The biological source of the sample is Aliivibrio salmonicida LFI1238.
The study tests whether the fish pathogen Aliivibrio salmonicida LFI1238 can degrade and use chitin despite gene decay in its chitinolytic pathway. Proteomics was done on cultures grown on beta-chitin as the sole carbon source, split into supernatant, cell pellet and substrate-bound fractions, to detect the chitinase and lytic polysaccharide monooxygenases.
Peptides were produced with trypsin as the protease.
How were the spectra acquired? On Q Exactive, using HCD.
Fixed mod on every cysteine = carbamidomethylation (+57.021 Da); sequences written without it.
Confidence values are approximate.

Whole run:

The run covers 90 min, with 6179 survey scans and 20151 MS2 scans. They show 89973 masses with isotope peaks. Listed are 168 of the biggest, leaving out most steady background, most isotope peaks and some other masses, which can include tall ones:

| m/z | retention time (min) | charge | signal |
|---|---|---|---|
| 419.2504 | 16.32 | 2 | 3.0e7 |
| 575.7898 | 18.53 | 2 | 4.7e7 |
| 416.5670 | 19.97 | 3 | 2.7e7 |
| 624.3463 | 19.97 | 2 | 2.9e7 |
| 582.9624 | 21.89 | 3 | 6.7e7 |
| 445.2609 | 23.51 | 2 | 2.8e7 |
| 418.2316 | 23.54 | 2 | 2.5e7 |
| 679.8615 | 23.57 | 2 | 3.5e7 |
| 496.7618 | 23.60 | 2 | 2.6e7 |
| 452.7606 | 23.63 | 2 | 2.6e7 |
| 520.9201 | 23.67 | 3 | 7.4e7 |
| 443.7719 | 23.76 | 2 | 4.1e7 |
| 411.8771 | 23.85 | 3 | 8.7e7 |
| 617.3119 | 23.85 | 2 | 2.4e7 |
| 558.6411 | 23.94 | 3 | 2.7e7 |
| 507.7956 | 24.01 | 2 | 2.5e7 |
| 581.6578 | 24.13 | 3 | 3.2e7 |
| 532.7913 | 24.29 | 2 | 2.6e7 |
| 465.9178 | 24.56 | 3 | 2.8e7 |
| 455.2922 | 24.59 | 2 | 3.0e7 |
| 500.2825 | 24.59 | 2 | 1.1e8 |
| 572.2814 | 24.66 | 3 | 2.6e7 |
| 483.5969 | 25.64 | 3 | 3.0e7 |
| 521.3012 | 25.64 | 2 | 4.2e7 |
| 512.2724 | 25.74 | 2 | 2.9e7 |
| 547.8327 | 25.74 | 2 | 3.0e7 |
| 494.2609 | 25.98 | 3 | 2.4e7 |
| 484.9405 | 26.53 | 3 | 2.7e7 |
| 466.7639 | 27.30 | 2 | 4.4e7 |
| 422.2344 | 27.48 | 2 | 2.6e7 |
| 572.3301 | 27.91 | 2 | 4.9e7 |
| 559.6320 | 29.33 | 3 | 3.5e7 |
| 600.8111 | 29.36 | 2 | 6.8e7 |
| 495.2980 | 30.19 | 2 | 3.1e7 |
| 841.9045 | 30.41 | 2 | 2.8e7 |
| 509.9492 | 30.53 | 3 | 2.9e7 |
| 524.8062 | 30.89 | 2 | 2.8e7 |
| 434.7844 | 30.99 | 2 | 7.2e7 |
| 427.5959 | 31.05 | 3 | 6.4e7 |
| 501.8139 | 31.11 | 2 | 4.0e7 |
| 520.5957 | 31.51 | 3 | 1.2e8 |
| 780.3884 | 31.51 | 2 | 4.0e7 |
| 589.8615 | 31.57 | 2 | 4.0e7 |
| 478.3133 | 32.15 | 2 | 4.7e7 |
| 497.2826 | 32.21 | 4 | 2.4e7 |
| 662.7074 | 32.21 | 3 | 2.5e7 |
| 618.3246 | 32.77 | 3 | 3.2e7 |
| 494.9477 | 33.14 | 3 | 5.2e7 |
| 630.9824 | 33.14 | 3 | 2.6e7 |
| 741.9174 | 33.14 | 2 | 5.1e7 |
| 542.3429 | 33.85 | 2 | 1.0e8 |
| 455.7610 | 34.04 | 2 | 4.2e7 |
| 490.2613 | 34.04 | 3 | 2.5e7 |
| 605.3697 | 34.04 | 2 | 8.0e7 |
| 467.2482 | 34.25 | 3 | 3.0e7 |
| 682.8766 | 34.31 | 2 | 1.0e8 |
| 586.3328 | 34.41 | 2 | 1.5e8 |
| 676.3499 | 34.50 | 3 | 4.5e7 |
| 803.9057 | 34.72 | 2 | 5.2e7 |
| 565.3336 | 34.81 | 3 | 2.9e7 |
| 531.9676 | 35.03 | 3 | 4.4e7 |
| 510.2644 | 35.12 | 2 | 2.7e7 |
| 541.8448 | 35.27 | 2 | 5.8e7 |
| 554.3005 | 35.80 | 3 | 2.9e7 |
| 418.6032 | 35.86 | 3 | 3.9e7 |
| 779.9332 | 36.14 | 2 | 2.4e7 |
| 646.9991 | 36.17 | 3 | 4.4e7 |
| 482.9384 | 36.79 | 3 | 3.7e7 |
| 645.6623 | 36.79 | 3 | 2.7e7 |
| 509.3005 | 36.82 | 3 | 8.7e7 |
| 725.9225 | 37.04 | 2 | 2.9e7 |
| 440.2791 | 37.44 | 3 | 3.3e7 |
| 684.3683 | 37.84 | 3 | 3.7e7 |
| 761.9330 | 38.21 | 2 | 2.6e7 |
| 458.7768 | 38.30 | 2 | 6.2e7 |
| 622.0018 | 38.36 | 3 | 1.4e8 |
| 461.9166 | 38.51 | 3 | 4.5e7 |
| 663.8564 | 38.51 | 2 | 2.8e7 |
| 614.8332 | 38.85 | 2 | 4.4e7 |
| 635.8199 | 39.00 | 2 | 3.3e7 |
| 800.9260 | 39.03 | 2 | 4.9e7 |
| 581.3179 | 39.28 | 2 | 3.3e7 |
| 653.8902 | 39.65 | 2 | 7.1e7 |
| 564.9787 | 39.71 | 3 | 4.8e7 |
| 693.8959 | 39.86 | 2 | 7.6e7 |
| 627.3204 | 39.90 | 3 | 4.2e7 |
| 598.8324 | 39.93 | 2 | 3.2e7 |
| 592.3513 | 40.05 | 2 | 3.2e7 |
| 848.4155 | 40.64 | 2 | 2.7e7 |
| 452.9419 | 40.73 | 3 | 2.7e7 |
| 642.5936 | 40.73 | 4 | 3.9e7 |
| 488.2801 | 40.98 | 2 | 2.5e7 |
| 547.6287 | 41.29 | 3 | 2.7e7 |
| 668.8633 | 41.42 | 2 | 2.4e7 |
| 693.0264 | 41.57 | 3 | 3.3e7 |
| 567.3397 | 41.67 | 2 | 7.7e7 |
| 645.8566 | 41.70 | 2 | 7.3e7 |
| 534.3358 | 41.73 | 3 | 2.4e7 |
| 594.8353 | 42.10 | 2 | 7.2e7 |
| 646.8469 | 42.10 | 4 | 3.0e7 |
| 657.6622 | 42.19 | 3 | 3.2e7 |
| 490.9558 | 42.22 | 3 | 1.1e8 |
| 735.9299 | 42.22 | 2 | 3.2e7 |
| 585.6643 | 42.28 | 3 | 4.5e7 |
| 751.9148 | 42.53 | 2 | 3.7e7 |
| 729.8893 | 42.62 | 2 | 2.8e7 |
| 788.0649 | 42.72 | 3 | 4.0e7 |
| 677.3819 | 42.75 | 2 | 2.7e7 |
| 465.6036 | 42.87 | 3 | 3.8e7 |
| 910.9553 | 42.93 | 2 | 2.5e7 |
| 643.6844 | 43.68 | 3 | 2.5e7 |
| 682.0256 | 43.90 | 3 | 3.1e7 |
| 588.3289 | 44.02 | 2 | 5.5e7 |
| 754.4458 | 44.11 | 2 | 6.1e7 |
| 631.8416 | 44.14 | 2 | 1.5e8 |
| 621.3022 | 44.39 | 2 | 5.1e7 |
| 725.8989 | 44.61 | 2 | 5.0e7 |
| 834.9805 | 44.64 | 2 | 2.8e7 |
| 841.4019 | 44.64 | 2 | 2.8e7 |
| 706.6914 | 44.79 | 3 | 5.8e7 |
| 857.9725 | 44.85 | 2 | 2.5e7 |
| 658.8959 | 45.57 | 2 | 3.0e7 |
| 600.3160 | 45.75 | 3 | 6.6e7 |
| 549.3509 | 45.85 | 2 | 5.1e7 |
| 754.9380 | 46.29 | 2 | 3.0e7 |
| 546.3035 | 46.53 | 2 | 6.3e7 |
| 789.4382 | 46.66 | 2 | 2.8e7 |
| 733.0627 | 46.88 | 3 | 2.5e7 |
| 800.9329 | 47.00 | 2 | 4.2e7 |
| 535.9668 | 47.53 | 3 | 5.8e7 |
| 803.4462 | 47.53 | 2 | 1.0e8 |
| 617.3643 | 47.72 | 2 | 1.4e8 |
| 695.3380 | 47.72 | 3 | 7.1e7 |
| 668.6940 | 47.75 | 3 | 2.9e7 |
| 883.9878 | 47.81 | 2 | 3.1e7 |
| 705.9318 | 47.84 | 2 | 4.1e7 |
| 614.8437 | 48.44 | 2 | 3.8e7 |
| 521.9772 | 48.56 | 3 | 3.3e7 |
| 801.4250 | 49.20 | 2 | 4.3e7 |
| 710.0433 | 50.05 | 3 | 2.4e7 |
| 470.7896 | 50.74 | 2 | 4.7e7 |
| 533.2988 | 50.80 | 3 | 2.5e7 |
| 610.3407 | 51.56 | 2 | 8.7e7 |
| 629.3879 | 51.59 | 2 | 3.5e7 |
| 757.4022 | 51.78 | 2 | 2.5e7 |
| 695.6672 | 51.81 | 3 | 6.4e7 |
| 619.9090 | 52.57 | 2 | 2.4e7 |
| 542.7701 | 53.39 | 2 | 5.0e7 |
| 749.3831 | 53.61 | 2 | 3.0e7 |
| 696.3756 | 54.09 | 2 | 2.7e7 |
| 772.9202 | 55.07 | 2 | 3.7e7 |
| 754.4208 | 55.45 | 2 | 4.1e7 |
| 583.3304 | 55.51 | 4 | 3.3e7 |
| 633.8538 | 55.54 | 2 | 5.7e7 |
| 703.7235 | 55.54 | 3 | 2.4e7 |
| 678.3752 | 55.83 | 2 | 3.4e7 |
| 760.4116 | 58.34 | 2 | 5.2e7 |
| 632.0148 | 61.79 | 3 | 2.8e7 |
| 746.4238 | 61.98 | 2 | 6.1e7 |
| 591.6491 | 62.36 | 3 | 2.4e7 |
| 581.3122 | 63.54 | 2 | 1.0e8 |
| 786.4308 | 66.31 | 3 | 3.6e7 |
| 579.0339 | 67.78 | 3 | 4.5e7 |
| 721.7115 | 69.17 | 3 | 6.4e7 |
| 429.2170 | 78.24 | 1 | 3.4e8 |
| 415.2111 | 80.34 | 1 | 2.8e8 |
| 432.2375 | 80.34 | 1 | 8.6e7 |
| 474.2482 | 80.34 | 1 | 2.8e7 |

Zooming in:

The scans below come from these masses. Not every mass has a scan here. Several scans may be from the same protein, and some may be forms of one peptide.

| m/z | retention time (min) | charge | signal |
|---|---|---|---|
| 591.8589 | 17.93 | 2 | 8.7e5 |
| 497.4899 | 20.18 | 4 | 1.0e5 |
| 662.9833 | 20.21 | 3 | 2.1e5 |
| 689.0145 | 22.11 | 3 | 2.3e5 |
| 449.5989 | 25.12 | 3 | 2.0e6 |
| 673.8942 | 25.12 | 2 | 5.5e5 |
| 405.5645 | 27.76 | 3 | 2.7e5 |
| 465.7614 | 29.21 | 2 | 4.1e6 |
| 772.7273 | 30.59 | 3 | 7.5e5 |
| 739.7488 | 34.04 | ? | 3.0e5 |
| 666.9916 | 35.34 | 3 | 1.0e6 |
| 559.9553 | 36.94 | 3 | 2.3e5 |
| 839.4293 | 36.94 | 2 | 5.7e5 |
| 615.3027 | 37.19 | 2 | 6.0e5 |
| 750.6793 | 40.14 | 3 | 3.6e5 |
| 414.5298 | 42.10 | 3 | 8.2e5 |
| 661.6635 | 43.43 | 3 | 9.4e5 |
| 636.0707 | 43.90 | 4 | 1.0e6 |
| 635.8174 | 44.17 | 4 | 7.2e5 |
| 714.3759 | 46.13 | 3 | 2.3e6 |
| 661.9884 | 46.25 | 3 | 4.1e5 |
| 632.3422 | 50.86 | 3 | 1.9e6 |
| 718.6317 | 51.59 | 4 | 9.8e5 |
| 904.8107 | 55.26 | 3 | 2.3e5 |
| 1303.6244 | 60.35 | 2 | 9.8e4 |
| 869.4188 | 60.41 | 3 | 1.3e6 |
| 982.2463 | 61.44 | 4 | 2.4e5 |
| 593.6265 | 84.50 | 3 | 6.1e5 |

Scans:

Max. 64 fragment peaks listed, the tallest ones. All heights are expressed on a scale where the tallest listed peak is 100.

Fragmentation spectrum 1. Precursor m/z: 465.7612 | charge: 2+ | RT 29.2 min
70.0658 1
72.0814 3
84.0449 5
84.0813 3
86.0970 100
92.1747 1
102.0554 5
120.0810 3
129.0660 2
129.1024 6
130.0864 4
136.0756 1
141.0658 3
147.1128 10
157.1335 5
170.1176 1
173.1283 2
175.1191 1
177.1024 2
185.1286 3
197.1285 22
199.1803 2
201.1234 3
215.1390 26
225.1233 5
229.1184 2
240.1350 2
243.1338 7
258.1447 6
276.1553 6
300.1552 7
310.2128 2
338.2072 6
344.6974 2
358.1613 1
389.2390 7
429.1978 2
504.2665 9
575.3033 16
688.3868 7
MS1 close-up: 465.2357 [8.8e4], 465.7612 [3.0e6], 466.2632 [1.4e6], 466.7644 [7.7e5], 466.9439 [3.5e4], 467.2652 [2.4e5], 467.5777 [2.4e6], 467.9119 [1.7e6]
Proposed sequence: ELLADLEK
Assignment confidence: high, 99%
Alternatives: n/a
Peak assignments:
147.1128 y1 +K
276.1553 y2 +E
389.2390 y3 +L
504.2665 y4 +D
575.3033 y5 +A
688.3868 y6 +L
344.6974 y6++
243.1338 b2 +EL
129.1024 y1-H2O
130.0864 y1-NH3
258.1447 y2-H2O
225.1233 b2-H2O
338.2072 b3-H2O
102.0554 a1
215.1390 a2
157.1335 int(LA-CO)
185.1286 int(LA)
201.1234 int(DL-CO)
229.1184 int(DL)
300.1552 int(LAD)
358.1613 int(DLE)
429.1978 int(ADLE)
84.0449 imm. E-H2O
84.0813 imm. K-NH3
86.0970 imm. L/I

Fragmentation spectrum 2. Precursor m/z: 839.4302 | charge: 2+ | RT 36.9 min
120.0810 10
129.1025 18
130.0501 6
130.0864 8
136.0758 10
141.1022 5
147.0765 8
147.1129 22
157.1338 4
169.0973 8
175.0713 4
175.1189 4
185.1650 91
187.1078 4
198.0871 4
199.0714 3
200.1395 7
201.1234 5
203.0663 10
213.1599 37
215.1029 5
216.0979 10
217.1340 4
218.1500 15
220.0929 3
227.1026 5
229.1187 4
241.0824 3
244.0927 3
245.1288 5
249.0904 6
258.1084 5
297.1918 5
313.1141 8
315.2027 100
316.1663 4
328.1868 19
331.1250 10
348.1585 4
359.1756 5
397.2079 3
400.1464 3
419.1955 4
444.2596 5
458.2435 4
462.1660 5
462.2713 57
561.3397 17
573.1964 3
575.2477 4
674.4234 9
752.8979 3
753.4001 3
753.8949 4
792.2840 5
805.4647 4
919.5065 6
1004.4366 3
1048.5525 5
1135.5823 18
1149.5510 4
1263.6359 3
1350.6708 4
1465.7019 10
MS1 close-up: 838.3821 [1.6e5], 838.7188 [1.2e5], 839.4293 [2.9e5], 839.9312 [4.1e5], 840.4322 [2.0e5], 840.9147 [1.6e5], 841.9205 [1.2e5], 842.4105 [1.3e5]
Proposed sequence: LVDSQSENMIVFPAK
Assignment confidence: high, 99%
Alternatives: n/a
Peak assignments:
147.1129 y1 +K
218.1500 y2 +A
315.2027 y3 +P
462.2713 y4 +F
561.3397 y5 +V
674.4234 y6 +I
805.4647 y7 +M
919.5065 y8 +N
1048.5525 y9 +E
1135.5823 y10 +S
1263.6359 y11 +Q
1350.6708 y12 +S
1465.7019 y13 +D
213.1599 b2 +LV
328.1868 b3 +D
1004.4366 b9
129.1025 y1-H2O
130.0864 y1-NH3
200.1395 y2-H2O
201.1234 y2-NH3
297.1918 y3-H2O
444.2596 y4-H2O
397.2079 b4-H2O
185.1650 a2
141.1022 int(PA-CO)
169.0973 int(PA)
175.0713 int(DS-CO)
187.1078 int(VD-CO)
198.0871 int(SQ-H2O)
203.0663 int(DS)
215.1029 int(VD)
216.0979 int(SQ)
217.1340 int(FP-CO)
244.0927 int(EN)
245.1288 int(FP)
313.1141 int(DSQ-H2O)
316.1663 int(FPA)
331.1250 int(DSQ)
359.1756 int(NMI)
458.2435 int(NMIV)
462.1660 int(SENM)
120.0810 imm. F

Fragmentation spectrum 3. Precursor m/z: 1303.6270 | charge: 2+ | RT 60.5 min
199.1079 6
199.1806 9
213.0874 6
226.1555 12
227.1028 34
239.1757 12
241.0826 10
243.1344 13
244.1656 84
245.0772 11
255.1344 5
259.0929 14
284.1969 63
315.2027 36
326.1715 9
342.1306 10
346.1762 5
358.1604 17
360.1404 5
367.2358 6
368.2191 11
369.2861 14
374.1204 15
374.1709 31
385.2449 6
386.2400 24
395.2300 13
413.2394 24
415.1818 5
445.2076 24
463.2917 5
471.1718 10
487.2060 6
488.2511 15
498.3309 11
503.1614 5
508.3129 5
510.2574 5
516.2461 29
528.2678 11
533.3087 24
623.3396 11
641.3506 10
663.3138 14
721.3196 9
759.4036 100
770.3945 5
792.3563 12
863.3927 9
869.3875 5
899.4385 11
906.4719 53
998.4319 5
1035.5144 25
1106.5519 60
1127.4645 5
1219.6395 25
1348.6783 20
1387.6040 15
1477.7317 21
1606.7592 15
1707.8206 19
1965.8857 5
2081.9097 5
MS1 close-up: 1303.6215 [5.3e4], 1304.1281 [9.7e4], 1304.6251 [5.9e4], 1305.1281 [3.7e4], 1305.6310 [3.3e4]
Proposed sequence: LGLLEDEETEEEIAEFPEFAAPK
Assignment confidence: fairly high, 95%
Alternatives: n/a
Peak assignments:
244.1656 y2 +PK
315.2027 y3 +A
386.2400 y4 +A
533.3087 y5 +F
759.4036 y7 +PE
906.4719 y8 +F
1035.5144 y9 +E
1106.5519 y10 +A
1219.6395 y11 +I
1348.6783 y12 +E
1477.7317 y13 +E
1606.7592 y14 +E
1707.8206 y15 +T
1965.8857 y17 +EE
284.1969 b3 +LGL
641.3506 b6 +LED
770.3945 b7 +E
899.4385 b8 +E
1387.6040 b12
226.1555 y2-H2O
508.3129 b5-H2O
623.3396 b6-H2O
199.1079 int(PE-CO)
227.1028 int(PE)
241.0826 int(EE-H2O)
243.1344 int(LE)
245.0772 int(ED)
259.0929 int(EE)
342.1306 int(EET-H2O)
358.1604 int(LED)
360.1404 int(EET)
374.1204 int(EDE)
374.1709 int(EFP)
413.2394 int(GLLE)
445.2076 int(AEFP)
487.2060 int(LEDE)
503.1614 int(EDEE)
516.2461 int(PEFAA)

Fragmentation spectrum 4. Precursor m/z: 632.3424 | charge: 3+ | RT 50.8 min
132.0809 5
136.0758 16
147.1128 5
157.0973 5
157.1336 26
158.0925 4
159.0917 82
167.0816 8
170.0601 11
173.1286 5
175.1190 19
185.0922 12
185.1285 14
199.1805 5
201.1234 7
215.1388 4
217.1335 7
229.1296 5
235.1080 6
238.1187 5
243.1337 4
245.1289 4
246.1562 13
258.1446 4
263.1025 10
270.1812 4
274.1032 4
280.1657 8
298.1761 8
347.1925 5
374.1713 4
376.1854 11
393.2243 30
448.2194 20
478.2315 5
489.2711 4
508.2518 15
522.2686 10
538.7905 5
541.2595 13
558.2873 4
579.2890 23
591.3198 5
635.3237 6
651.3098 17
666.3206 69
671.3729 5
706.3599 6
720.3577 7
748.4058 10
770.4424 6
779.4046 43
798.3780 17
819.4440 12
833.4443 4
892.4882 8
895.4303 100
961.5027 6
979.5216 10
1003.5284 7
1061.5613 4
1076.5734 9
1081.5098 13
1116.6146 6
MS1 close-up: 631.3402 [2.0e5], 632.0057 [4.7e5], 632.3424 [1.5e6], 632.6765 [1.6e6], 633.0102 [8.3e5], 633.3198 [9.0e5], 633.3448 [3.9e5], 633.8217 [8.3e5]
Proposed sequence: MKDFLIAPSILSADFAR
Assignment confidence: high, 99%
Alternatives: n/a
Peak assignments:
175.1190 y1 +R
246.1562 y2 +A
393.2243 y3 +F
508.2518 y4 +D
579.2890 y5 +A
666.3206 y6 +S
779.4046 y7 +L
892.4882 y8 +I
979.5216 y9 +S
1076.5734 y10 +P
538.7905 y10++
635.3237 b5
748.4058 b6 +I
819.4440 b7 +A
1003.5284 b9 +PS
1116.6146 b10 +I
158.0925 y1-NH3
229.1296 y2-NH3
961.5027 y9-H2O
274.1032 int(SAD)
280.1657 int(PSI-H2O)
298.1761 int(PSI)
376.1854 int(DFL)
489.2711 int(DFLI)

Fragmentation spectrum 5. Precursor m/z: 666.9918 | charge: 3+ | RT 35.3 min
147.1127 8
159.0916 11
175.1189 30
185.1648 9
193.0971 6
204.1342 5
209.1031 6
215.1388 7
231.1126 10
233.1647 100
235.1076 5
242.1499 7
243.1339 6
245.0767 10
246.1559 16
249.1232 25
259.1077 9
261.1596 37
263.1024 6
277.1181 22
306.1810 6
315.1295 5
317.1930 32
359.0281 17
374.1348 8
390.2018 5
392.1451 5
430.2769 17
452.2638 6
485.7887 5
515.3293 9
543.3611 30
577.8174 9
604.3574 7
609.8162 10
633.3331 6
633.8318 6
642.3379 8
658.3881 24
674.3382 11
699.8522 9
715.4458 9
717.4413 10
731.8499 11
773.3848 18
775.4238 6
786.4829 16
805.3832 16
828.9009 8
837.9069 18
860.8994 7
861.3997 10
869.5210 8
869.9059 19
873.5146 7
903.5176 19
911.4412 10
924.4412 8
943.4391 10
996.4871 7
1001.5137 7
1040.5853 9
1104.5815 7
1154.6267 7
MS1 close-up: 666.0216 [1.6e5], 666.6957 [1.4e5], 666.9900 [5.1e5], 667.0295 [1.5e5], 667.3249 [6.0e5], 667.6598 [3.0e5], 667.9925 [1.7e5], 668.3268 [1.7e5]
Proposed sequence: IFEFDENGNM[Oxidation]KDLLAAR
Assignment confidence: high, 99%
Alternatives: n/a
Peak assignments:
175.1189 y1 +R
246.1559 y2 +A
317.1930 y3 +A
430.2769 y4 +L
543.3611 y5 +L
658.3881 y6 +D
786.4829 y7 +K
1104.5815 y10 +GNM[Oxidation]
609.8162 y11++ +N
674.3382 y12++ +E
731.8499 y13++ +D
805.3832 y14++ +F
869.9059 y15++ +E
943.4391 y16++ +F
261.1596 b2 +IF
390.2018 b3 +E
869.5210 y8-CH4SO
1040.5853 y10-CH4SO
1154.6267 y11-CH4SO
577.8174 y11-CH4SO++
642.3379 y12-CH4SO++
699.8522 y13-CH4SO++
773.3848 y14-CH4SO++
837.9069 y15-CH4SO++
860.8994 y15-H2O++
861.3997 y15-NH3++
911.4412 y16-CH4SO++
233.1647 a2
235.1076 int(FD-CO)
245.0767 int(DE)
249.1232 int(FE-CO)
259.1077 int(FE-H2O)
263.1024 int(FD)
277.1181 int(FE)
374.1348 int(EFD-H2O)
392.1451 int(EFD)
Further peaks fit a co-eluting peptide: IQAHFVDQGVWIRPFGK, 3+, precursor 666.70. Ions: y1 147.1127, y2 204.1342, b2 242.1499, y5 604.3574, y6 717.4413, y7 903.5176, b9 996.4871

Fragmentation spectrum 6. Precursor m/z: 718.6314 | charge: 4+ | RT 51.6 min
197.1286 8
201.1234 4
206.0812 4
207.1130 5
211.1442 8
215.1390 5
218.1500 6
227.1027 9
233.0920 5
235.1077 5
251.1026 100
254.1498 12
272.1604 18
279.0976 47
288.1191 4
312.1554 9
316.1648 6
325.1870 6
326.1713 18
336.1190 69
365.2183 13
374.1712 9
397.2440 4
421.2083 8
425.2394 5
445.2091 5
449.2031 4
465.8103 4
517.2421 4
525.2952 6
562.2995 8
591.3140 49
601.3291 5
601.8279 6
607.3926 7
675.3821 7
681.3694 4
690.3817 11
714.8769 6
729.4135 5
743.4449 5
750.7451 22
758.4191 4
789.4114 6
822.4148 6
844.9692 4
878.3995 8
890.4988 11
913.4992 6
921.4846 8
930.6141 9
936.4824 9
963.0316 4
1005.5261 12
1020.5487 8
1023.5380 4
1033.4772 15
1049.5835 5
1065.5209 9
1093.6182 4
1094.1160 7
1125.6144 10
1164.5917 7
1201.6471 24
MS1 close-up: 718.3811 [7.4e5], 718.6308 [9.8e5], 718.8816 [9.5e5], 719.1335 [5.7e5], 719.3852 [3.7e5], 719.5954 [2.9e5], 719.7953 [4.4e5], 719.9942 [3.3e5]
Proposed sequence: DYGITAPIDVHLM[Oxidation]VKPVDSIVPEFAK picked at isotope +1
Assignment confidence: high, 99%
Alternatives: n/a
Peak assignments:
218.1500 y2 +AK
365.2183 y3 +F
591.3140 y5 +PE
690.3817 y6 +V
890.4988 y8 +SI
1005.5261 y9 +D
1201.6471 y11 +PV
601.3291 y11++
844.9692 y15++
913.4992 y16++ +H
963.0316 y17++ +V
1020.5487 y18++ +D
1125.6144 y20++ +PI
750.7451 y20+++
279.0976 b2 +DY
336.1190 b3 +G
449.2031 b4 +I
201.1234 y2-NH3
1093.6182 y20-CH4SO++
251.1026 a2
421.2083 a4
197.1286 int(PV)
211.1442 int(PI)
215.1390 int(IT)
227.1027 int(PE)
254.1498 int(GIT-H2O)
272.1604 int(GIT)
312.1554 int(PVD)
326.1713 int(PID)
374.1712 int(PEF)
397.2440 int(SIVP)
425.2394 int(PIDV)
445.2091 int(PEFA)
562.2995 int(PIDVH)
675.3821 int(PIDVHL)
601.8279 y11++ isotope
1094.1160 y20-CH4SO++ isotope

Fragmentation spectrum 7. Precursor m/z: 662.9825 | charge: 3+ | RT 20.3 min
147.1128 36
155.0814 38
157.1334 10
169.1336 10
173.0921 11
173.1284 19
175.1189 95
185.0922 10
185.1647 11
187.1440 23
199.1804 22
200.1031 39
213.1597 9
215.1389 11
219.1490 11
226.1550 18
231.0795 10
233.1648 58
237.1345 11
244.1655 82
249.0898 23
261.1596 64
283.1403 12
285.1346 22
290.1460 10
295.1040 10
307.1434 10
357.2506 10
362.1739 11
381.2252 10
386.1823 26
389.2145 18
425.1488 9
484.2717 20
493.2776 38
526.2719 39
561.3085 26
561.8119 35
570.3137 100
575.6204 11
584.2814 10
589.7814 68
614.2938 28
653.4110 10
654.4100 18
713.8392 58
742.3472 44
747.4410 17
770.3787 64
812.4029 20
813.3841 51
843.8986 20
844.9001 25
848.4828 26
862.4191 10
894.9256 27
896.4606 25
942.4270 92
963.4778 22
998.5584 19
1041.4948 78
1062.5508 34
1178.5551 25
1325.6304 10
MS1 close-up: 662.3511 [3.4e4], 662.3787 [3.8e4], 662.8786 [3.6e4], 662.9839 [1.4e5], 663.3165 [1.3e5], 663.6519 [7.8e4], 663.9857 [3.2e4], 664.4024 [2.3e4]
Proposed sequence: AGATM[Oxidation]ITFHVEASEHVDR
Assignment confidence: high, 99%
Alternatives: n/a
Peak assignments:
175.1189 y1 +R
290.1460 y2 +D
389.2145 y3 +V
526.2719 y4 +H
742.3472 y6 +SE
813.3841 y7 +A
942.4270 y8 +E
1041.4948 y9 +V
1178.5551 y10 +H
589.7814 y10++
1325.6304 y11 +F
713.8392 y12++ +T
770.3787 y13++ +I
843.8986 y14++ +M[Oxidation]
200.1031 b3 +AGA
283.1403 b4-H2O
614.2938 b12-H2O++
155.0814 int(AT-H2O)
173.0921 int(AT)
187.1440 int(IT-CO)
215.1389 int(IT)
231.0795 int(TM[Oxidation]-H2O)
237.1345 int(HV)
249.0898 int(TM[Oxidation])
285.1346 int(FH)
362.1739 int(TM[Oxidation]I)
386.1823 int(TFH)

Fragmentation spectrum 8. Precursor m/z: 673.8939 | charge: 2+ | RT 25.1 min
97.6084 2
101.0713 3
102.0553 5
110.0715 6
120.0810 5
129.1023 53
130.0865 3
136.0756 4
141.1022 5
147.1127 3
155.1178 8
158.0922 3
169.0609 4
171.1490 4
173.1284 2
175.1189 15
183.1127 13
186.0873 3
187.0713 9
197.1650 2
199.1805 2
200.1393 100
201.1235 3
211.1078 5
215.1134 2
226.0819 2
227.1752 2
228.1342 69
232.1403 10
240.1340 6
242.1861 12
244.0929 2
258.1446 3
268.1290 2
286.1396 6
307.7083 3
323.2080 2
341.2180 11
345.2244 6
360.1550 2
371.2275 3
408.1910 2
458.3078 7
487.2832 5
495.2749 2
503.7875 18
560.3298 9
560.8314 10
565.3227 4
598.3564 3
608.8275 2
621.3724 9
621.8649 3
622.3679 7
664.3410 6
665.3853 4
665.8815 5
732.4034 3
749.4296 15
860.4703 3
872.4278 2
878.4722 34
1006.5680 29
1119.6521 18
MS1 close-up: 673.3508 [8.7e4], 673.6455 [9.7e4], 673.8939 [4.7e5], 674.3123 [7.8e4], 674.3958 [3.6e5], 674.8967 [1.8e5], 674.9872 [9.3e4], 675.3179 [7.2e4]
Proposed sequence: NIIKEQYLLGR
Assignment confidence: high, 99%
Alternatives: n/a
Peak assignments:
175.1189 y1 +R
232.1403 y2 +G
345.2244 y3 +L
458.3078 y4 +L
621.3724 y5 +Y
749.4296 y6 +Q
878.4722 y7 +E
1006.5680 y8 +K
503.7875 y8++
1119.6521 y9 +I
560.3298 y9++
228.1342 b2 +NI
341.2180 b3 +I
598.3564 b5 +KE
158.0922 y1-NH3
215.1134 y2-NH3
732.4034 y6-NH3
860.4703 y7-H2O
495.2749 y8-NH3++
211.1078 b2-NH3
323.2080 b3-H2O
200.1393 a2
665.3853 precursor-NH3++
199.1805 int(II-CO)
227.1752 int(II)
240.1340 int(KE-H2O)
242.1861 int(IK)
258.1446 int(KE)
371.2275 int(IKE)
101.0713 imm. Q
102.0553 imm. E
136.0756 imm. Y
560.8314 y9++ isotope
665.8815 precursor-NH3++ isotope

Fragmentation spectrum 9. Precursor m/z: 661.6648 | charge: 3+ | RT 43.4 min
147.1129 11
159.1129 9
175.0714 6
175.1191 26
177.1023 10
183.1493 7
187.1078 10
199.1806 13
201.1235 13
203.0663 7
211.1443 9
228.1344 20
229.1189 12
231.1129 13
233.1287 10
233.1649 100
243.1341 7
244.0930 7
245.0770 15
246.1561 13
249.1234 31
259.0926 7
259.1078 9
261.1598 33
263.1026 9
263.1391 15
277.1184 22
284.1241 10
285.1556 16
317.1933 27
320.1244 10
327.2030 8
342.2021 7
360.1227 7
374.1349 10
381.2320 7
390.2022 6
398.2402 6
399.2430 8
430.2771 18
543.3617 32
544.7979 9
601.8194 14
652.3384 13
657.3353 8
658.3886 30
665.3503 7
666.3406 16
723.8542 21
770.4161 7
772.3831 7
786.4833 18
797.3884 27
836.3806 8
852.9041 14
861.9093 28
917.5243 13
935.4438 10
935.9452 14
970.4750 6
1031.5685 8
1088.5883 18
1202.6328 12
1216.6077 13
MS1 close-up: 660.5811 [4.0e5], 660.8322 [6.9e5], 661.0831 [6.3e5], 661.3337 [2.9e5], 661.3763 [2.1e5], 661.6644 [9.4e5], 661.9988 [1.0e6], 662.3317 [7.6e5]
Relative to scan 5, this peptide measures about 15.98 Da lighter. Shared peaks include that scan's b3, y1, y2, y3, y4, y5, y6 and y7. Moved by the same mass, divided by the ion's charge: that scan's y10 to 1088.5883, y11++ to 601.8194, y12++ to 666.3406, y13++ to 723.8542, y14++ to 797.3884.
Proposed sequence: IFEFDENGNMKDLLAAR
Assignment confidence: fairly high, 90%
Alternatives: n/a
Peak assignments:
175.1191 y1 +R
246.1561 y2 +A
317.1933 y3 +A
430.2771 y4 +L
543.3617 y5 +L
658.3886 y6 +D
786.4833 y7 +K
917.5243 y8 +M
1031.5685 y9 +N
1088.5883 y10 +G
544.7979 y10++
1202.6328 y11 +N
601.8194 y11++
666.3406 y12++ +E
723.8542 y13++ +D
797.3884 y14++ +F
861.9093 y15++ +E
935.4438 y16++ +F
261.1598 b2 +IF
390.2022 b3 +E
657.3353 y12-H2O++
852.9041 y15-H2O++
233.1649 a2
201.1235 int(DL-CO)
229.1189 int(DL)
244.0930 int(EN)
245.0770 int(DE)
249.1234 int(FE-CO)
259.1078 int(FE-H2O)
263.1026 int(FD)
277.1184 int(FE)
342.2021 int(DLL)
935.9452 y16++ isotope

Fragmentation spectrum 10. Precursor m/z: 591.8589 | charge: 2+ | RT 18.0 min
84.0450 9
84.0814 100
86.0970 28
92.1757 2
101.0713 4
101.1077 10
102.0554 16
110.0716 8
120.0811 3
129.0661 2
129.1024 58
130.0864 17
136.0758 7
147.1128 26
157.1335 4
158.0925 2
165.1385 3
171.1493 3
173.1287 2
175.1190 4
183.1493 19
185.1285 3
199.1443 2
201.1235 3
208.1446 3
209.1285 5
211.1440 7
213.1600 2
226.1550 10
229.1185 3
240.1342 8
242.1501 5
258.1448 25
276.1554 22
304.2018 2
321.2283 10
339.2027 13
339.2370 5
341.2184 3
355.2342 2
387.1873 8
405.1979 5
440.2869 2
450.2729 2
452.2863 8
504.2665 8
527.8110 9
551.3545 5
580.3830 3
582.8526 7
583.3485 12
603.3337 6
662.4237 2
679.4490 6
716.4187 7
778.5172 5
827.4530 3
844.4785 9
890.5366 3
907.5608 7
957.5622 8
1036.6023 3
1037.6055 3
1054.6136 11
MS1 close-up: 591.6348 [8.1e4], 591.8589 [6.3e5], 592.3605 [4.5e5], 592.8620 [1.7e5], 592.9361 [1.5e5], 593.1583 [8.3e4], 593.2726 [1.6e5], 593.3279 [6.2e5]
Proposed sequence: KPIQLVVEEK
Assignment confidence: high, 99%
Alternatives: n/a
Peak assignments:
147.1128 y1 +K
276.1554 y2 +E
405.1979 y3 +E
504.2665 y4 +V
603.3337 y5 +V
716.4187 y6 +L
844.4785 y7 +Q
957.5622 y8 +I
1054.6136 y9 +P
527.8110 y9++
226.1550 b2 +KP
339.2370 b3 +I
580.3830 b5 +QL
679.4490 b6 +V
778.5172 b7 +V
907.5608 b8 +E
1036.6023 b9 +E
129.1024 y1-H2O
130.0864 y1-NH3
258.1448 y2-H2O
387.1873 y3-H2O
827.4530 y7-NH3
208.1446 b2-H2O
209.1285 b2-NH3
321.2283 b3-H2O
450.2729 b4-NH3
662.4237 b6-NH3
890.5366 b8-NH3
101.1077 a1
582.8526 precursor-H2O++
583.3485 precursor-NH3++
171.1493 int(VV-CO)
183.1493 int(PI-CO)
199.1443 int(VV)
201.1235 int(VE-CO)
211.1440 int(PI)
213.1600 int(LV)
229.1185 int(VE)
242.1501 int(IQ)
339.2027 int(PIQ)
341.2184 int(QLV)
355.2342 int(IQL)
440.2869 int(QLVV)
452.2863 int(PIQL)
551.3545 int(PIQLV)
84.0450 imm. E-H2O
84.0814 imm. K-NH3
86.0970 imm. L/I
101.0713 imm. Q
102.0554 imm. E
1037.6055 b9 isotope

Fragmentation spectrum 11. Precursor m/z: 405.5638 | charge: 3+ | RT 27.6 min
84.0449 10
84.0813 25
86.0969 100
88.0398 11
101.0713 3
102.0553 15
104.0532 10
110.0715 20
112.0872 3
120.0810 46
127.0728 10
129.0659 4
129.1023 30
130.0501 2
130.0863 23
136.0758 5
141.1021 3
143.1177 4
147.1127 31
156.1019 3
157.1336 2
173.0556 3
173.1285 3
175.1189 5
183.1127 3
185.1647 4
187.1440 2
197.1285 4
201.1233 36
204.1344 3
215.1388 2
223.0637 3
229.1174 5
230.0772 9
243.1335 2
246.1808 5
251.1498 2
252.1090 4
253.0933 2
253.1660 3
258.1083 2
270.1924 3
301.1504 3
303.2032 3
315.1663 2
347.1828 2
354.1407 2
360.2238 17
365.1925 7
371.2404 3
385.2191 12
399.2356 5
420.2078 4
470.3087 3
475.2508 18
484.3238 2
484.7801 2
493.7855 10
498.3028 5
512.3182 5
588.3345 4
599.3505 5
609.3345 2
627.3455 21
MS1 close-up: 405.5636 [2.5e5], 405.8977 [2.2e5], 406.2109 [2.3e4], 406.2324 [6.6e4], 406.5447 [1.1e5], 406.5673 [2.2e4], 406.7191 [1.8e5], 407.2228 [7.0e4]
Proposed sequence: DIRLEIDGGVK
Assignment confidence: high, 99%
Alternatives: n/a
Peak assignments:
147.1127 y1 +K
246.1808 y2 +V
303.2032 y3 +G
360.2238 y4 +G
475.2508 y5 +D
588.3345 y6 +I
493.7855 y9++ +RLE
229.1174 b2 +DI
385.2191 b3 +R
498.3028 b4 +L
627.3455 b5 +E
129.1023 y1-H2O
130.0863 y1-NH3
484.7801 y9-H2O++
609.3345 b5-H2O
88.0398 a1
201.1233 a2
470.3087 a4
599.3505 a5
173.0556 int(DG)
215.1388 int(LE-CO)
230.0772 int(DGG)
243.1335 int(LE)
270.1924 int(IR)
399.2356 int(RLE)
512.3182 int(IRLE)
84.0449 imm. E-H2O
84.0813 imm. K-NH3
86.0969 imm. L/I
102.0553 imm. E
112.0872 imm. R-NH3

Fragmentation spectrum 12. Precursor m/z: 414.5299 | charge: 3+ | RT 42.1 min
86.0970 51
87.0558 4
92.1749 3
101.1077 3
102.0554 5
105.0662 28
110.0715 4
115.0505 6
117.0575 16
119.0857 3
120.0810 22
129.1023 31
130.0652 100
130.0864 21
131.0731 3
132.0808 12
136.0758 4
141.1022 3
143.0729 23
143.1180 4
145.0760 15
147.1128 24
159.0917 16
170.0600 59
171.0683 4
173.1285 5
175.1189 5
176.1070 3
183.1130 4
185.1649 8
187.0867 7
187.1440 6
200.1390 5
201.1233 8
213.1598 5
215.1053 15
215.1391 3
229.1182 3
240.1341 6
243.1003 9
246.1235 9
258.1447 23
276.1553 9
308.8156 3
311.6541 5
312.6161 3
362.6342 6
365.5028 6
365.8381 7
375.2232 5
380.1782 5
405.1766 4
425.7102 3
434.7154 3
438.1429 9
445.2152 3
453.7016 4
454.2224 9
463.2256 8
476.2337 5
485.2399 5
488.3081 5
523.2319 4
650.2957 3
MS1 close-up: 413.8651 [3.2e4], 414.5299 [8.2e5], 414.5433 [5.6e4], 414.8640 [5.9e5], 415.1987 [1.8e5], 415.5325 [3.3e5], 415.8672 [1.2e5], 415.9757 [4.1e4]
Proposed sequence: no reliable match

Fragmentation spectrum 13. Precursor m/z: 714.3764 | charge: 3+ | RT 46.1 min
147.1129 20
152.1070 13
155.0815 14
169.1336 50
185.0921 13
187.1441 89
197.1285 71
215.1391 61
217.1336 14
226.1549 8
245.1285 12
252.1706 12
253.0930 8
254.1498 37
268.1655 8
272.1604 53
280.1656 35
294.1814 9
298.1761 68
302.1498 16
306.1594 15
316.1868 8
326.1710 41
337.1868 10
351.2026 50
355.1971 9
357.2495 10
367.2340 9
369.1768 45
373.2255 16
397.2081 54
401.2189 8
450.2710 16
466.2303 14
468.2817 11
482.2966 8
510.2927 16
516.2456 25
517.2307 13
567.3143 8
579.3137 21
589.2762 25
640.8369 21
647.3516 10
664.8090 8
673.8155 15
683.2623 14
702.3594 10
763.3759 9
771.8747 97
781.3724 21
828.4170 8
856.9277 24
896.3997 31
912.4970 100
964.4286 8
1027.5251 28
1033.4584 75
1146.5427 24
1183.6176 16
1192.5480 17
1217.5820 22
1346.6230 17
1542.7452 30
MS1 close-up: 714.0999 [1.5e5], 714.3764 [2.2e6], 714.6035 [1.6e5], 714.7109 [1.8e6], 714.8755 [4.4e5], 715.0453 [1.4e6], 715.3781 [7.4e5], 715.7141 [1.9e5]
Proposed sequence: LTTLGLPVEAIHDSDIDGFK
Assignment confidence: high, 99%
Alternatives: n/a
Peak assignments:
147.1129 y1 +K
294.1814 y2 +F
351.2026 y3 +G
466.2303 y4 +D
579.3137 y5 +I
781.3724 y7 +SD
896.3997 y8 +D
1033.4584 y9 +H
517.2307 y9++
1146.5427 y10 +I
1217.5820 y11 +A
1346.6230 y12 +E
673.8155 y12++
1542.7452 y14 +PV
771.8747 y14++
828.4170 y15++ +L
856.9277 y16++ +G
215.1391 b2 +LT
316.1868 b3 +T
664.8090 y12-H2O++
197.1285 b2-H2O
298.1761 b3-H2O
468.2817 b5-H2O
187.1441 a2
253.0930 int(HD)
254.1498 int(TLG-H2O)
268.1655 int(GLP)
272.1604 int(TLG)
326.1710 int(PVE)
367.2340 int(GLPV)
397.2081 int(PVEA)
510.2927 int(PVEAI)
647.3516 int(PVEAIH)

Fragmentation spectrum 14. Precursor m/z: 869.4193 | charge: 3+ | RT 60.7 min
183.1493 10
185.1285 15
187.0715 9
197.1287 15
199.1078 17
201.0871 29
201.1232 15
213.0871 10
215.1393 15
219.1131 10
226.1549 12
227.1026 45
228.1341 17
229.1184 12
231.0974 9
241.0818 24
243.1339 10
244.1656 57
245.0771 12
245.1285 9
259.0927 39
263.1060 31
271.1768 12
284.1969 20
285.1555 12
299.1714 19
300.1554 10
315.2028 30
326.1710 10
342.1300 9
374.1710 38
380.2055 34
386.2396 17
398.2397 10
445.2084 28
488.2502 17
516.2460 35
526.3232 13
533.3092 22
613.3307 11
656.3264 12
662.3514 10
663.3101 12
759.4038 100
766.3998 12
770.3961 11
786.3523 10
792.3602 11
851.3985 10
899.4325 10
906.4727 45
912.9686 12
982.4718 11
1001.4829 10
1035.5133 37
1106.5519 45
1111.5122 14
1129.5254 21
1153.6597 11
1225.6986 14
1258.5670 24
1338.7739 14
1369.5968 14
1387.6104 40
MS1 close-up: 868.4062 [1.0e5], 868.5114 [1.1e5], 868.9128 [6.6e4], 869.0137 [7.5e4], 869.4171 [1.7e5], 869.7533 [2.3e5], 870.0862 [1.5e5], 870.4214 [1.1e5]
Same neutral mass as scan 3, in a different charge state and at about the same time. The peaks in common include scan 3's y2, y3, y4, y5, y7, y8, y9 and y10.
Proposed sequence: LGLLEDEETEEEIAEFPEFAAPK
Assignment confidence: high, 99%
Alternatives: n/a
Peak assignments:
244.1656 y2 +PK
315.2028 y3 +A
386.2396 y4 +A
533.3092 y5 +F
662.3514 y6 +E
759.4038 y7 +P
380.2055 y7++
906.4727 y8 +F
1035.5133 y9 +E
1106.5519 y10 +A
284.1969 b3 +LGL
526.3232 b5 +LE
770.3961 b7 +DE
899.4325 b8 +E
1129.5254 b10 +TE
1258.5670 b11 +E
1387.6104 b12 +E
226.1549 y2-H2O
982.4718 b9-H2O
1111.5122 b10-H2O
1369.5968 b12-H2O
185.1285 int(IA)
199.1078 int(PE-CO)
201.0871 int(AE)
213.0871 int(ET-H2O)
215.1393 int(LE-CO)
219.1131 int(FA)
227.1026 int(PE)
231.0974 int(ET)
241.0818 int(EE-H2O)
243.1339 int(LE)
245.0771 int(ED)
245.1285 int(FP)
259.0927 int(EE)
374.1710 int(EFP)
445.2084 int(AEFP)
516.2460 int(PEFAA)

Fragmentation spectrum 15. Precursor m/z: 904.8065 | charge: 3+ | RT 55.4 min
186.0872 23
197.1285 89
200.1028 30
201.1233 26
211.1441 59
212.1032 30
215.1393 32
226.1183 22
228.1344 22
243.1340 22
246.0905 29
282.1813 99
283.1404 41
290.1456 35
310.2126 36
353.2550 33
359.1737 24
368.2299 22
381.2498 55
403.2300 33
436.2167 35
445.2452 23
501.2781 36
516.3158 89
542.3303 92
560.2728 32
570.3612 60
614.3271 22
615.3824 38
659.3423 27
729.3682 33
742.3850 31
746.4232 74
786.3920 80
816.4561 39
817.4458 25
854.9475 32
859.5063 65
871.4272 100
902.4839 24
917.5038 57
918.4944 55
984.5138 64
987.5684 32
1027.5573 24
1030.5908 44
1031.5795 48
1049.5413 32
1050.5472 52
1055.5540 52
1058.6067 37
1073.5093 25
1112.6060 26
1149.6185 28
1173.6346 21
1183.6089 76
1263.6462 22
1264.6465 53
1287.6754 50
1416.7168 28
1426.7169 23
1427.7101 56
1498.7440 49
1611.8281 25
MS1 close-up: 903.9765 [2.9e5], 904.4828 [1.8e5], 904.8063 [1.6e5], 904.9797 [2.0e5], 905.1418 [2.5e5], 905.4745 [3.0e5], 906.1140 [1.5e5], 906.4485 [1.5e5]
Proposed sequence: RLTNEQELAQLENDAQLMVLLDR
Assignment confidence: high, 99%
Alternatives: n/a
Peak assignments:
290.1456 y2 +DR
403.2300 y3 +L
516.3158 y4 +L
615.3824 y5 +V
746.4232 y6 +M
859.5063 y7 +L
987.5684 y8 +Q
1058.6067 y9 +A
1173.6346 y10 +D
1287.6754 y11 +N
1416.7168 y12 +E
614.3271 b5
742.3850 b6 +Q
871.4272 b7 +E
436.2167 b7++
984.5138 b8 +L
1055.5540 b9 +A
1183.6089 b10 +Q
1027.5573 a9

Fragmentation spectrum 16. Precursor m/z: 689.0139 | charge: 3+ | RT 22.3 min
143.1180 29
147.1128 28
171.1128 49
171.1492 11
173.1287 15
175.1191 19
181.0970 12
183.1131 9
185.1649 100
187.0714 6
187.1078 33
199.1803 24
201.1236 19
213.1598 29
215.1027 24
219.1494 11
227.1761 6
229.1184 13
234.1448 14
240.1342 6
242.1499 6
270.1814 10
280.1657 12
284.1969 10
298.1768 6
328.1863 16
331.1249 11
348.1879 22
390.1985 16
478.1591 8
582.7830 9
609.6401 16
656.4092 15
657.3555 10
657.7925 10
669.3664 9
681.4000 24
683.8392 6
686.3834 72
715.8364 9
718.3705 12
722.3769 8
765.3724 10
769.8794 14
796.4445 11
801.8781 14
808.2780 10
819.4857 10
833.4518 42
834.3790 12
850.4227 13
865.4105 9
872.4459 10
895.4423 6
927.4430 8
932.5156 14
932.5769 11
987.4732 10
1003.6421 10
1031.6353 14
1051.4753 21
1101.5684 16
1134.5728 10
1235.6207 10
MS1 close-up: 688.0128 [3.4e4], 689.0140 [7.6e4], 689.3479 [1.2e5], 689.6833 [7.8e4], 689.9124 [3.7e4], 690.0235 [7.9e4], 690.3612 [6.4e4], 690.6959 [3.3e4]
Against scan 2, this peptide measures about 387.17 Da heavier. Recurring here: scan 2's b2, b3 and y1.
Proposed sequence: LVDSQSENM[Oxidation]IVFPAKNEK
Assignment confidence: high, 99%
Alternatives: n/a
Peak assignments:
147.1128 y1 +K
390.1985 y3 +NE
686.3834 y6 +PAK
833.4518 y7 +F
932.5156 y8 +V
718.3705 y12++
213.1598 b2 +LV
328.1863 b3 +D
895.4423 b16++
185.1649 a2
331.1249 int(DSQ)
478.1591 int(SENM[Oxidation])

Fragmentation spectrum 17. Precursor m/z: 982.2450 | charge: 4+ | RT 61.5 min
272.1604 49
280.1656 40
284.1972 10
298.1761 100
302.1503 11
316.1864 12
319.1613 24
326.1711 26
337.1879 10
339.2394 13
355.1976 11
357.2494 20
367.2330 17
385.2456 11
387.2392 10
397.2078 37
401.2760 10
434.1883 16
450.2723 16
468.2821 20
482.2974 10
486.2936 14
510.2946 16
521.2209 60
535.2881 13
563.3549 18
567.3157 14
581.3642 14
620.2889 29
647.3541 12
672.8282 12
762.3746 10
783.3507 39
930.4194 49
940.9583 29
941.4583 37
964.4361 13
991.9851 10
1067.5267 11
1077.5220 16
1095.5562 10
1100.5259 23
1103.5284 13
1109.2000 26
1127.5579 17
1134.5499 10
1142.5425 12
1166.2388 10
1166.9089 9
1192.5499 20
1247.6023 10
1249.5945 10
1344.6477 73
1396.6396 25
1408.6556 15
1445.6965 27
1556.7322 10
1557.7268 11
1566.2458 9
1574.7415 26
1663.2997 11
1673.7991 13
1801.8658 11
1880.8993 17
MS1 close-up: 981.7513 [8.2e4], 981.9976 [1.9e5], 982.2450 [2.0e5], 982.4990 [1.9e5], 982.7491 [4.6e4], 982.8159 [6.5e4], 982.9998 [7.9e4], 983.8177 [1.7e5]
Proposed sequence: LTTLGLPVEAIHDSDIDGFKQVETPFGIFYVSDDGK picked at isotope +2
Assignment confidence: high, 99%
Alternatives: n/a
Peak assignments:
319.1613 y3 +DGK
434.1883 y4 +D
521.2209 y5 +S
620.2889 y6 +V
783.3507 y7 +Y
930.4194 y8 +F
1100.5259 y10 +GI
1247.6023 y11 +F
1344.6477 y12 +P
672.8282 y12++
1445.6965 y13 +T
1574.7415 y14 +E
1673.7991 y15 +V
1801.8658 y16 +Q
1067.5267 y19++ +GFK
1408.6556 y25++
1663.2997 y30++
1109.2000 y30+++
316.1864 b3 +LTT
486.2936 b5 +LG
1556.7322 y14-H2O
298.1761 b3-H2O
468.2821 b5-H2O
581.3642 b6-H2O
272.1604 int(TLG)
284.1972 int(LGL)
302.1503 int(PFG)
326.1711 int(PVE)
367.2330 int(GLPV)
385.2456 int(TLGL)
397.2078 int(PVEA)
510.2946 int(PVEAI)
647.3541 int(PVEAIH)
1557.7268 y14-H2O isotope

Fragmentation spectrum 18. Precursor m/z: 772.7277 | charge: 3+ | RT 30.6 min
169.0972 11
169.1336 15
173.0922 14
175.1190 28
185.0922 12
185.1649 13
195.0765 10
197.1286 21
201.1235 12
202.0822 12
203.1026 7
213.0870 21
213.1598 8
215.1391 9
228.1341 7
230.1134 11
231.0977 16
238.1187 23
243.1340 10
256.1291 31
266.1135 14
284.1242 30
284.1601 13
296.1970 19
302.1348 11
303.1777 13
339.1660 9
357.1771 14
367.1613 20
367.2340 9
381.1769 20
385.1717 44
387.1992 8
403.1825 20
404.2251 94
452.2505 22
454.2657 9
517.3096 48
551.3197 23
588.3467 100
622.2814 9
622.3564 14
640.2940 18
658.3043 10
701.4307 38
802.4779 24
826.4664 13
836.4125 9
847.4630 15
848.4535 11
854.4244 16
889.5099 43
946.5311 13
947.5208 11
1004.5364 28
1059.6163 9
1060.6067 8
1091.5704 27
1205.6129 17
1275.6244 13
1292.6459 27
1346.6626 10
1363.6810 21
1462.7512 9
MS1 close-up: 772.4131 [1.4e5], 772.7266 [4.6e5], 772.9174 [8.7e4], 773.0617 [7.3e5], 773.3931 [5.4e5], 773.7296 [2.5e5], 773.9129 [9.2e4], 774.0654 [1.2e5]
Proposed sequence: ETATPASPVVASNSDSTIAITQR
Assignment confidence: high, 99%
Alternatives: n/a
Peak assignments:
175.1190 y1 +R
303.1777 y2 +Q
404.2251 y3 +T
517.3096 y4 +I
588.3467 y5 +A
701.4307 y6 +I
802.4779 y7 +T
889.5099 y8 +S
1004.5364 y9 +D
1091.5704 y10 +S
1205.6129 y11 +N
1292.6459 y12 +S
1363.6810 y13 +A
1462.7512 y14 +V
231.0977 b2 +ET
302.1348 b3 +A
403.1825 b4 +T
658.3043 b7 +PAS
854.4244 b9 +PV
387.1992 y3-NH3
1275.6244 y12-NH3
1346.6626 y13-NH3
213.0870 b2-H2O
284.1242 b3-H2O
385.1717 b4-H2O
640.2940 b7-H2O
836.4125 b9-H2O
203.1026 a2
169.0972 int(PA)
169.1336 int(PV-CO)
173.0922 int(TA)
185.0922 int(SP)
197.1286 int(PV)
202.0822 int(SN)
215.1391 int(TI)
230.1134 int(TQ)
238.1187 int(PAS-H2O)
256.1291 int(PAS)
284.1601 int(SPV)
296.1970 int(PVV)
357.1771 int(TPAS)
367.2340 int(PVVA)
452.2505 int(PASPV)
454.2657 int(PVVAS)
551.3197 int(PASPVV)

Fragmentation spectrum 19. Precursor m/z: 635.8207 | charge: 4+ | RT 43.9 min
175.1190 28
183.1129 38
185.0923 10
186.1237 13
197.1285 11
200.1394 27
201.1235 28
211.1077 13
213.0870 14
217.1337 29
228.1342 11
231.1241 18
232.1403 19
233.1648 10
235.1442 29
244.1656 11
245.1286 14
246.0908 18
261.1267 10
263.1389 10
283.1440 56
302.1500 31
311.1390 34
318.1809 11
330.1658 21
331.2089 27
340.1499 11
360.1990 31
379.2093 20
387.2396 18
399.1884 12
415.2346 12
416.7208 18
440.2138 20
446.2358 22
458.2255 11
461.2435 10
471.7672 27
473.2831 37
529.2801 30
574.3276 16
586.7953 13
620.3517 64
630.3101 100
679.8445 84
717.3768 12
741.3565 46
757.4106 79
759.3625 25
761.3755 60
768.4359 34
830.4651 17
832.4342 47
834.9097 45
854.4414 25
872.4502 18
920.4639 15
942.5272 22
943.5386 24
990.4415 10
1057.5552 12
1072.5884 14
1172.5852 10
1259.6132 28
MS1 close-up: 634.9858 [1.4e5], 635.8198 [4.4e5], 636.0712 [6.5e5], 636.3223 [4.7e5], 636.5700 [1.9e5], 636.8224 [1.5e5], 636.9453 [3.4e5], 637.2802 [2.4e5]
Proposed sequence: QVETPFGIFYVSDDGKHFIQGR
Assignment confidence: high, 99%
Alternatives: n/a
Peak assignments:
175.1190 y1 +R
232.1403 y2 +G
360.1990 y3 +Q
473.2831 y4 +I
620.3517 y5 +F
757.4106 y6 +H
379.2093 y6++
942.5272 y8 +GK
471.7672 y8++
1057.5552 y9 +D
529.2801 y9++
1172.5852 y10 +D
586.7953 y10++
1259.6132 y11 +S
630.3101 y11++
679.8445 y12++ +V
761.3755 y13++ +Y
834.9097 y14++ +F
228.1342 b2 +QV
458.2255 b4 +ET
759.3625 b7 +PFG
872.4502 b8 +I
211.1077 b2-NH3
340.1499 b3-NH3
440.2138 b4-H2O
741.3565 b7-H2O
854.4414 b8-H2O
200.1394 a2
186.1237 int(GK)
217.1337 int(PF-CO)
235.1442 int(YV-CO)
245.1286 int(PF)
263.1389 int(YV)
283.1440 int(FY-CO)
302.1500 int(PFG)
311.1390 int(FY)
318.1809 int(FGI)
330.1658 int(VET)
415.2346 int(PFGI)
943.5386 y8 isotope

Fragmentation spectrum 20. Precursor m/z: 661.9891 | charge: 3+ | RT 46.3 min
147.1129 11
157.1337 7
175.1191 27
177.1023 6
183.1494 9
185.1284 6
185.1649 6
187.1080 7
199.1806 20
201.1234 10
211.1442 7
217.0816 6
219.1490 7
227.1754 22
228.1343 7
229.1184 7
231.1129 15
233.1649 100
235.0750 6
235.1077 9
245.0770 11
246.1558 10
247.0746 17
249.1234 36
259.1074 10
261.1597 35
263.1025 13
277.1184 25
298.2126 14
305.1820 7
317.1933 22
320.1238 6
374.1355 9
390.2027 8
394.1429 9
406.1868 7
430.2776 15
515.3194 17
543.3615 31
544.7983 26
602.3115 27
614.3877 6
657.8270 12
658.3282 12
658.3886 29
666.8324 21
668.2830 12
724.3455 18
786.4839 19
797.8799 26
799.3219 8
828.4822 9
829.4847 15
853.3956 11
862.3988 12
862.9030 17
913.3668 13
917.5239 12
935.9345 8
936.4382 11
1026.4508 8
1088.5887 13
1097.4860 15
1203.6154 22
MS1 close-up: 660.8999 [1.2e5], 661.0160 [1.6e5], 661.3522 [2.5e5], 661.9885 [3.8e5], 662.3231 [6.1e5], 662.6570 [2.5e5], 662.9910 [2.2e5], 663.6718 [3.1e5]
Compared with scan 9, this peptide measures about 0.97 Da heavier. Recurring here: scan 9's y3, y4, y5, y6, y7, y8, y10 and y10++. Shifted by that mass, divided by the ion's charge: scan 9's y11 to 1203.6154, y11++ to 602.3115, y12++ to 666.8324, y13++ to 724.3455, y14++ to 797.8799.
Proposed sequence: IFEFDEN[Deamidated]GNMKDLLAAR
Assignment confidence: high, 99%
Alternatives: n/a
Peak assignments:
175.1191 y1 +R
246.1558 y2 +A
317.1933 y3 +A
430.2776 y4 +L
543.3615 y5 +L
658.3886 y6 +D
786.4839 y7 +K
917.5239 y8 +M
1088.5887 y10 +GN
544.7983 y10++
1203.6154 y11 +N[Deamidated]
602.3115 y11++
666.8324 y12++ +E
724.3455 y13++ +D
797.8799 y14++ +F
862.3988 y15++ +E
935.9345 y16++ +F
261.1597 b2 +IF
390.2027 b3 +E
657.8270 y12-H2O++
853.3956 y15-H2O++
233.1649 a2
157.1337 int(LA-CO)
185.1284 int(LA)
199.1806 int(LL-CO)
201.1234 int(DL-CO)
217.0816 int(DE-CO)
227.1754 int(LL)
229.1184 int(DL)
235.1077 int(FD-CO)
245.0770 int(DE)
249.1234 int(FE-CO)
259.1074 int(FE-H2O)
263.1025 int(FD)
277.1184 int(FE)
298.2126 int(LLA)
658.3282 y12-H2O++ isotope
862.9030 y15++ isotope
936.4382 y16++ isotope

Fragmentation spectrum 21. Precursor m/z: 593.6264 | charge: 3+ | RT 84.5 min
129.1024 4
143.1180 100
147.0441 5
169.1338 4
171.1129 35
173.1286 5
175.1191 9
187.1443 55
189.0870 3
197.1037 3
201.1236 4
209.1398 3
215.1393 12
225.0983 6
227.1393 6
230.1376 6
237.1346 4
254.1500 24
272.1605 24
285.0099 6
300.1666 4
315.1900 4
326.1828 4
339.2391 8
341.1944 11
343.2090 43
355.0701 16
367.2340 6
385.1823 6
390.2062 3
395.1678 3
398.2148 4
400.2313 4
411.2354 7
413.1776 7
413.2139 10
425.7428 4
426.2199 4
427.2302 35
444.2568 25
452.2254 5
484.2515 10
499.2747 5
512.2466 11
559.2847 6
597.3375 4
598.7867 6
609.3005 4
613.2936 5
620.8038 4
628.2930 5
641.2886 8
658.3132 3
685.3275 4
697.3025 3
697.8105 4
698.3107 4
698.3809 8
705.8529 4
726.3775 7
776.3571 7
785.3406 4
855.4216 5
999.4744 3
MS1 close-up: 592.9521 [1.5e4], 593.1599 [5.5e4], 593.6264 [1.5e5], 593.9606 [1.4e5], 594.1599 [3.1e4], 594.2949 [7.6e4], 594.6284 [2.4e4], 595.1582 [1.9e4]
Proposed sequence: not identified

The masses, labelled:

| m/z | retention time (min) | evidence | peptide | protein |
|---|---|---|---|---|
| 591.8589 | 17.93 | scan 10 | KPIQLVVEEK | yihI |
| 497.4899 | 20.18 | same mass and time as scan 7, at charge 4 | AGATM[Oxidation]ITFHVEASEHVDR | rpe |
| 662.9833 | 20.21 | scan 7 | AGATM[Oxidation]ITFHVEASEHVDR | rpe |
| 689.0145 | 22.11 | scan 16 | LVDSQSENM[Oxidation]IVFPAKNEK | dsbC |
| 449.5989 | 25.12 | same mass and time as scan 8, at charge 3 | NIIKEQYLLGR | dsbC |
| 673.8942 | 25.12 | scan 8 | NIIKEQYLLGR | dsbC |
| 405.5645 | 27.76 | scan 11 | DIRLEIDGGVK | rpe |
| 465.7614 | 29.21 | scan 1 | ELLADLEK | dsbC |
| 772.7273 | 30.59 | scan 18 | ETATPASPVVASNSDSTIAITQR | dsbC |
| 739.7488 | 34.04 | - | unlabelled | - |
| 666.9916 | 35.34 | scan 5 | IFEFDENGNM[Oxidation]KDLLAAR | dsbC |
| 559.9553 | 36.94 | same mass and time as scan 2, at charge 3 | LVDSQSENMIVFPAK | dsbC |
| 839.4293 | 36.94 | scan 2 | LVDSQSENMIVFPAK | dsbC |
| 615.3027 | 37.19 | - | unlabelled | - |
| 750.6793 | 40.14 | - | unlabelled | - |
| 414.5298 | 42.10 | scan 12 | unlabelled | - |
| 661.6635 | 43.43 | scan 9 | IFEFDENGNMKDLLAAR | dsbC |
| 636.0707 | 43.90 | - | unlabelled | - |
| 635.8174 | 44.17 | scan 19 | QVETPFGIFYVSDDGKHFIQGR | dsbC |
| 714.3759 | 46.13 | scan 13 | LTTLGLPVEAIHDSDIDGFK | dsbC |
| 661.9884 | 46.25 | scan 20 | IFEFDEN[Deamidated]GNMKDLLAAR | dsbC |
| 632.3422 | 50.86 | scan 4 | MKDFLIAPSILSADFAR | rpe |
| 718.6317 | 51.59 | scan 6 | DYGITAPIDVHLM[Oxidation]VKPVDSIVPEFAK picked at isotope +1 | rpe |
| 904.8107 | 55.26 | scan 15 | RLTNEQELAQLENDAQLMVLLDR | yihI |
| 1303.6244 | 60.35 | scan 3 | LGLLEDEETEEEIAEFPEFAAPK | yihI |
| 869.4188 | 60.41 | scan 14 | LGLLEDEETEEEIAEFPEFAAPK | yihI |
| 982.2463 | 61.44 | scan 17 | LTTLGLPVEAIHDSDIDGFKQVETPFGIFYVSDDGK picked at isotope +2 | dsbC |
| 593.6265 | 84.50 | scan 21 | unlabelled | - |

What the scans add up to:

- Scans 1, 2, 5, 8, 9, 13, 16, 17, 18, 19 and 20: 9 peptides of Thiol:disulfide interchange protein (dsbC, B6EMW9). These scans cover residues 30-111, 115-132, 215-225 and 251-258 of its 258 residues.
- Scans 3, 10, 14 and 15: 3 peptides of Der GTPase-activating protein YihI (yihI, B6EPL2). These scans cover residues 71-80, 89-111 and 140-162 of its 182 residues.
- Scans 4, 6, 7 and 11: 4 peptides of Ribulose-phosphate 3-epimerase (rpe, B6EM47). These scans cover residues 1-17, 58-101 and 171-181 of its 225 residues.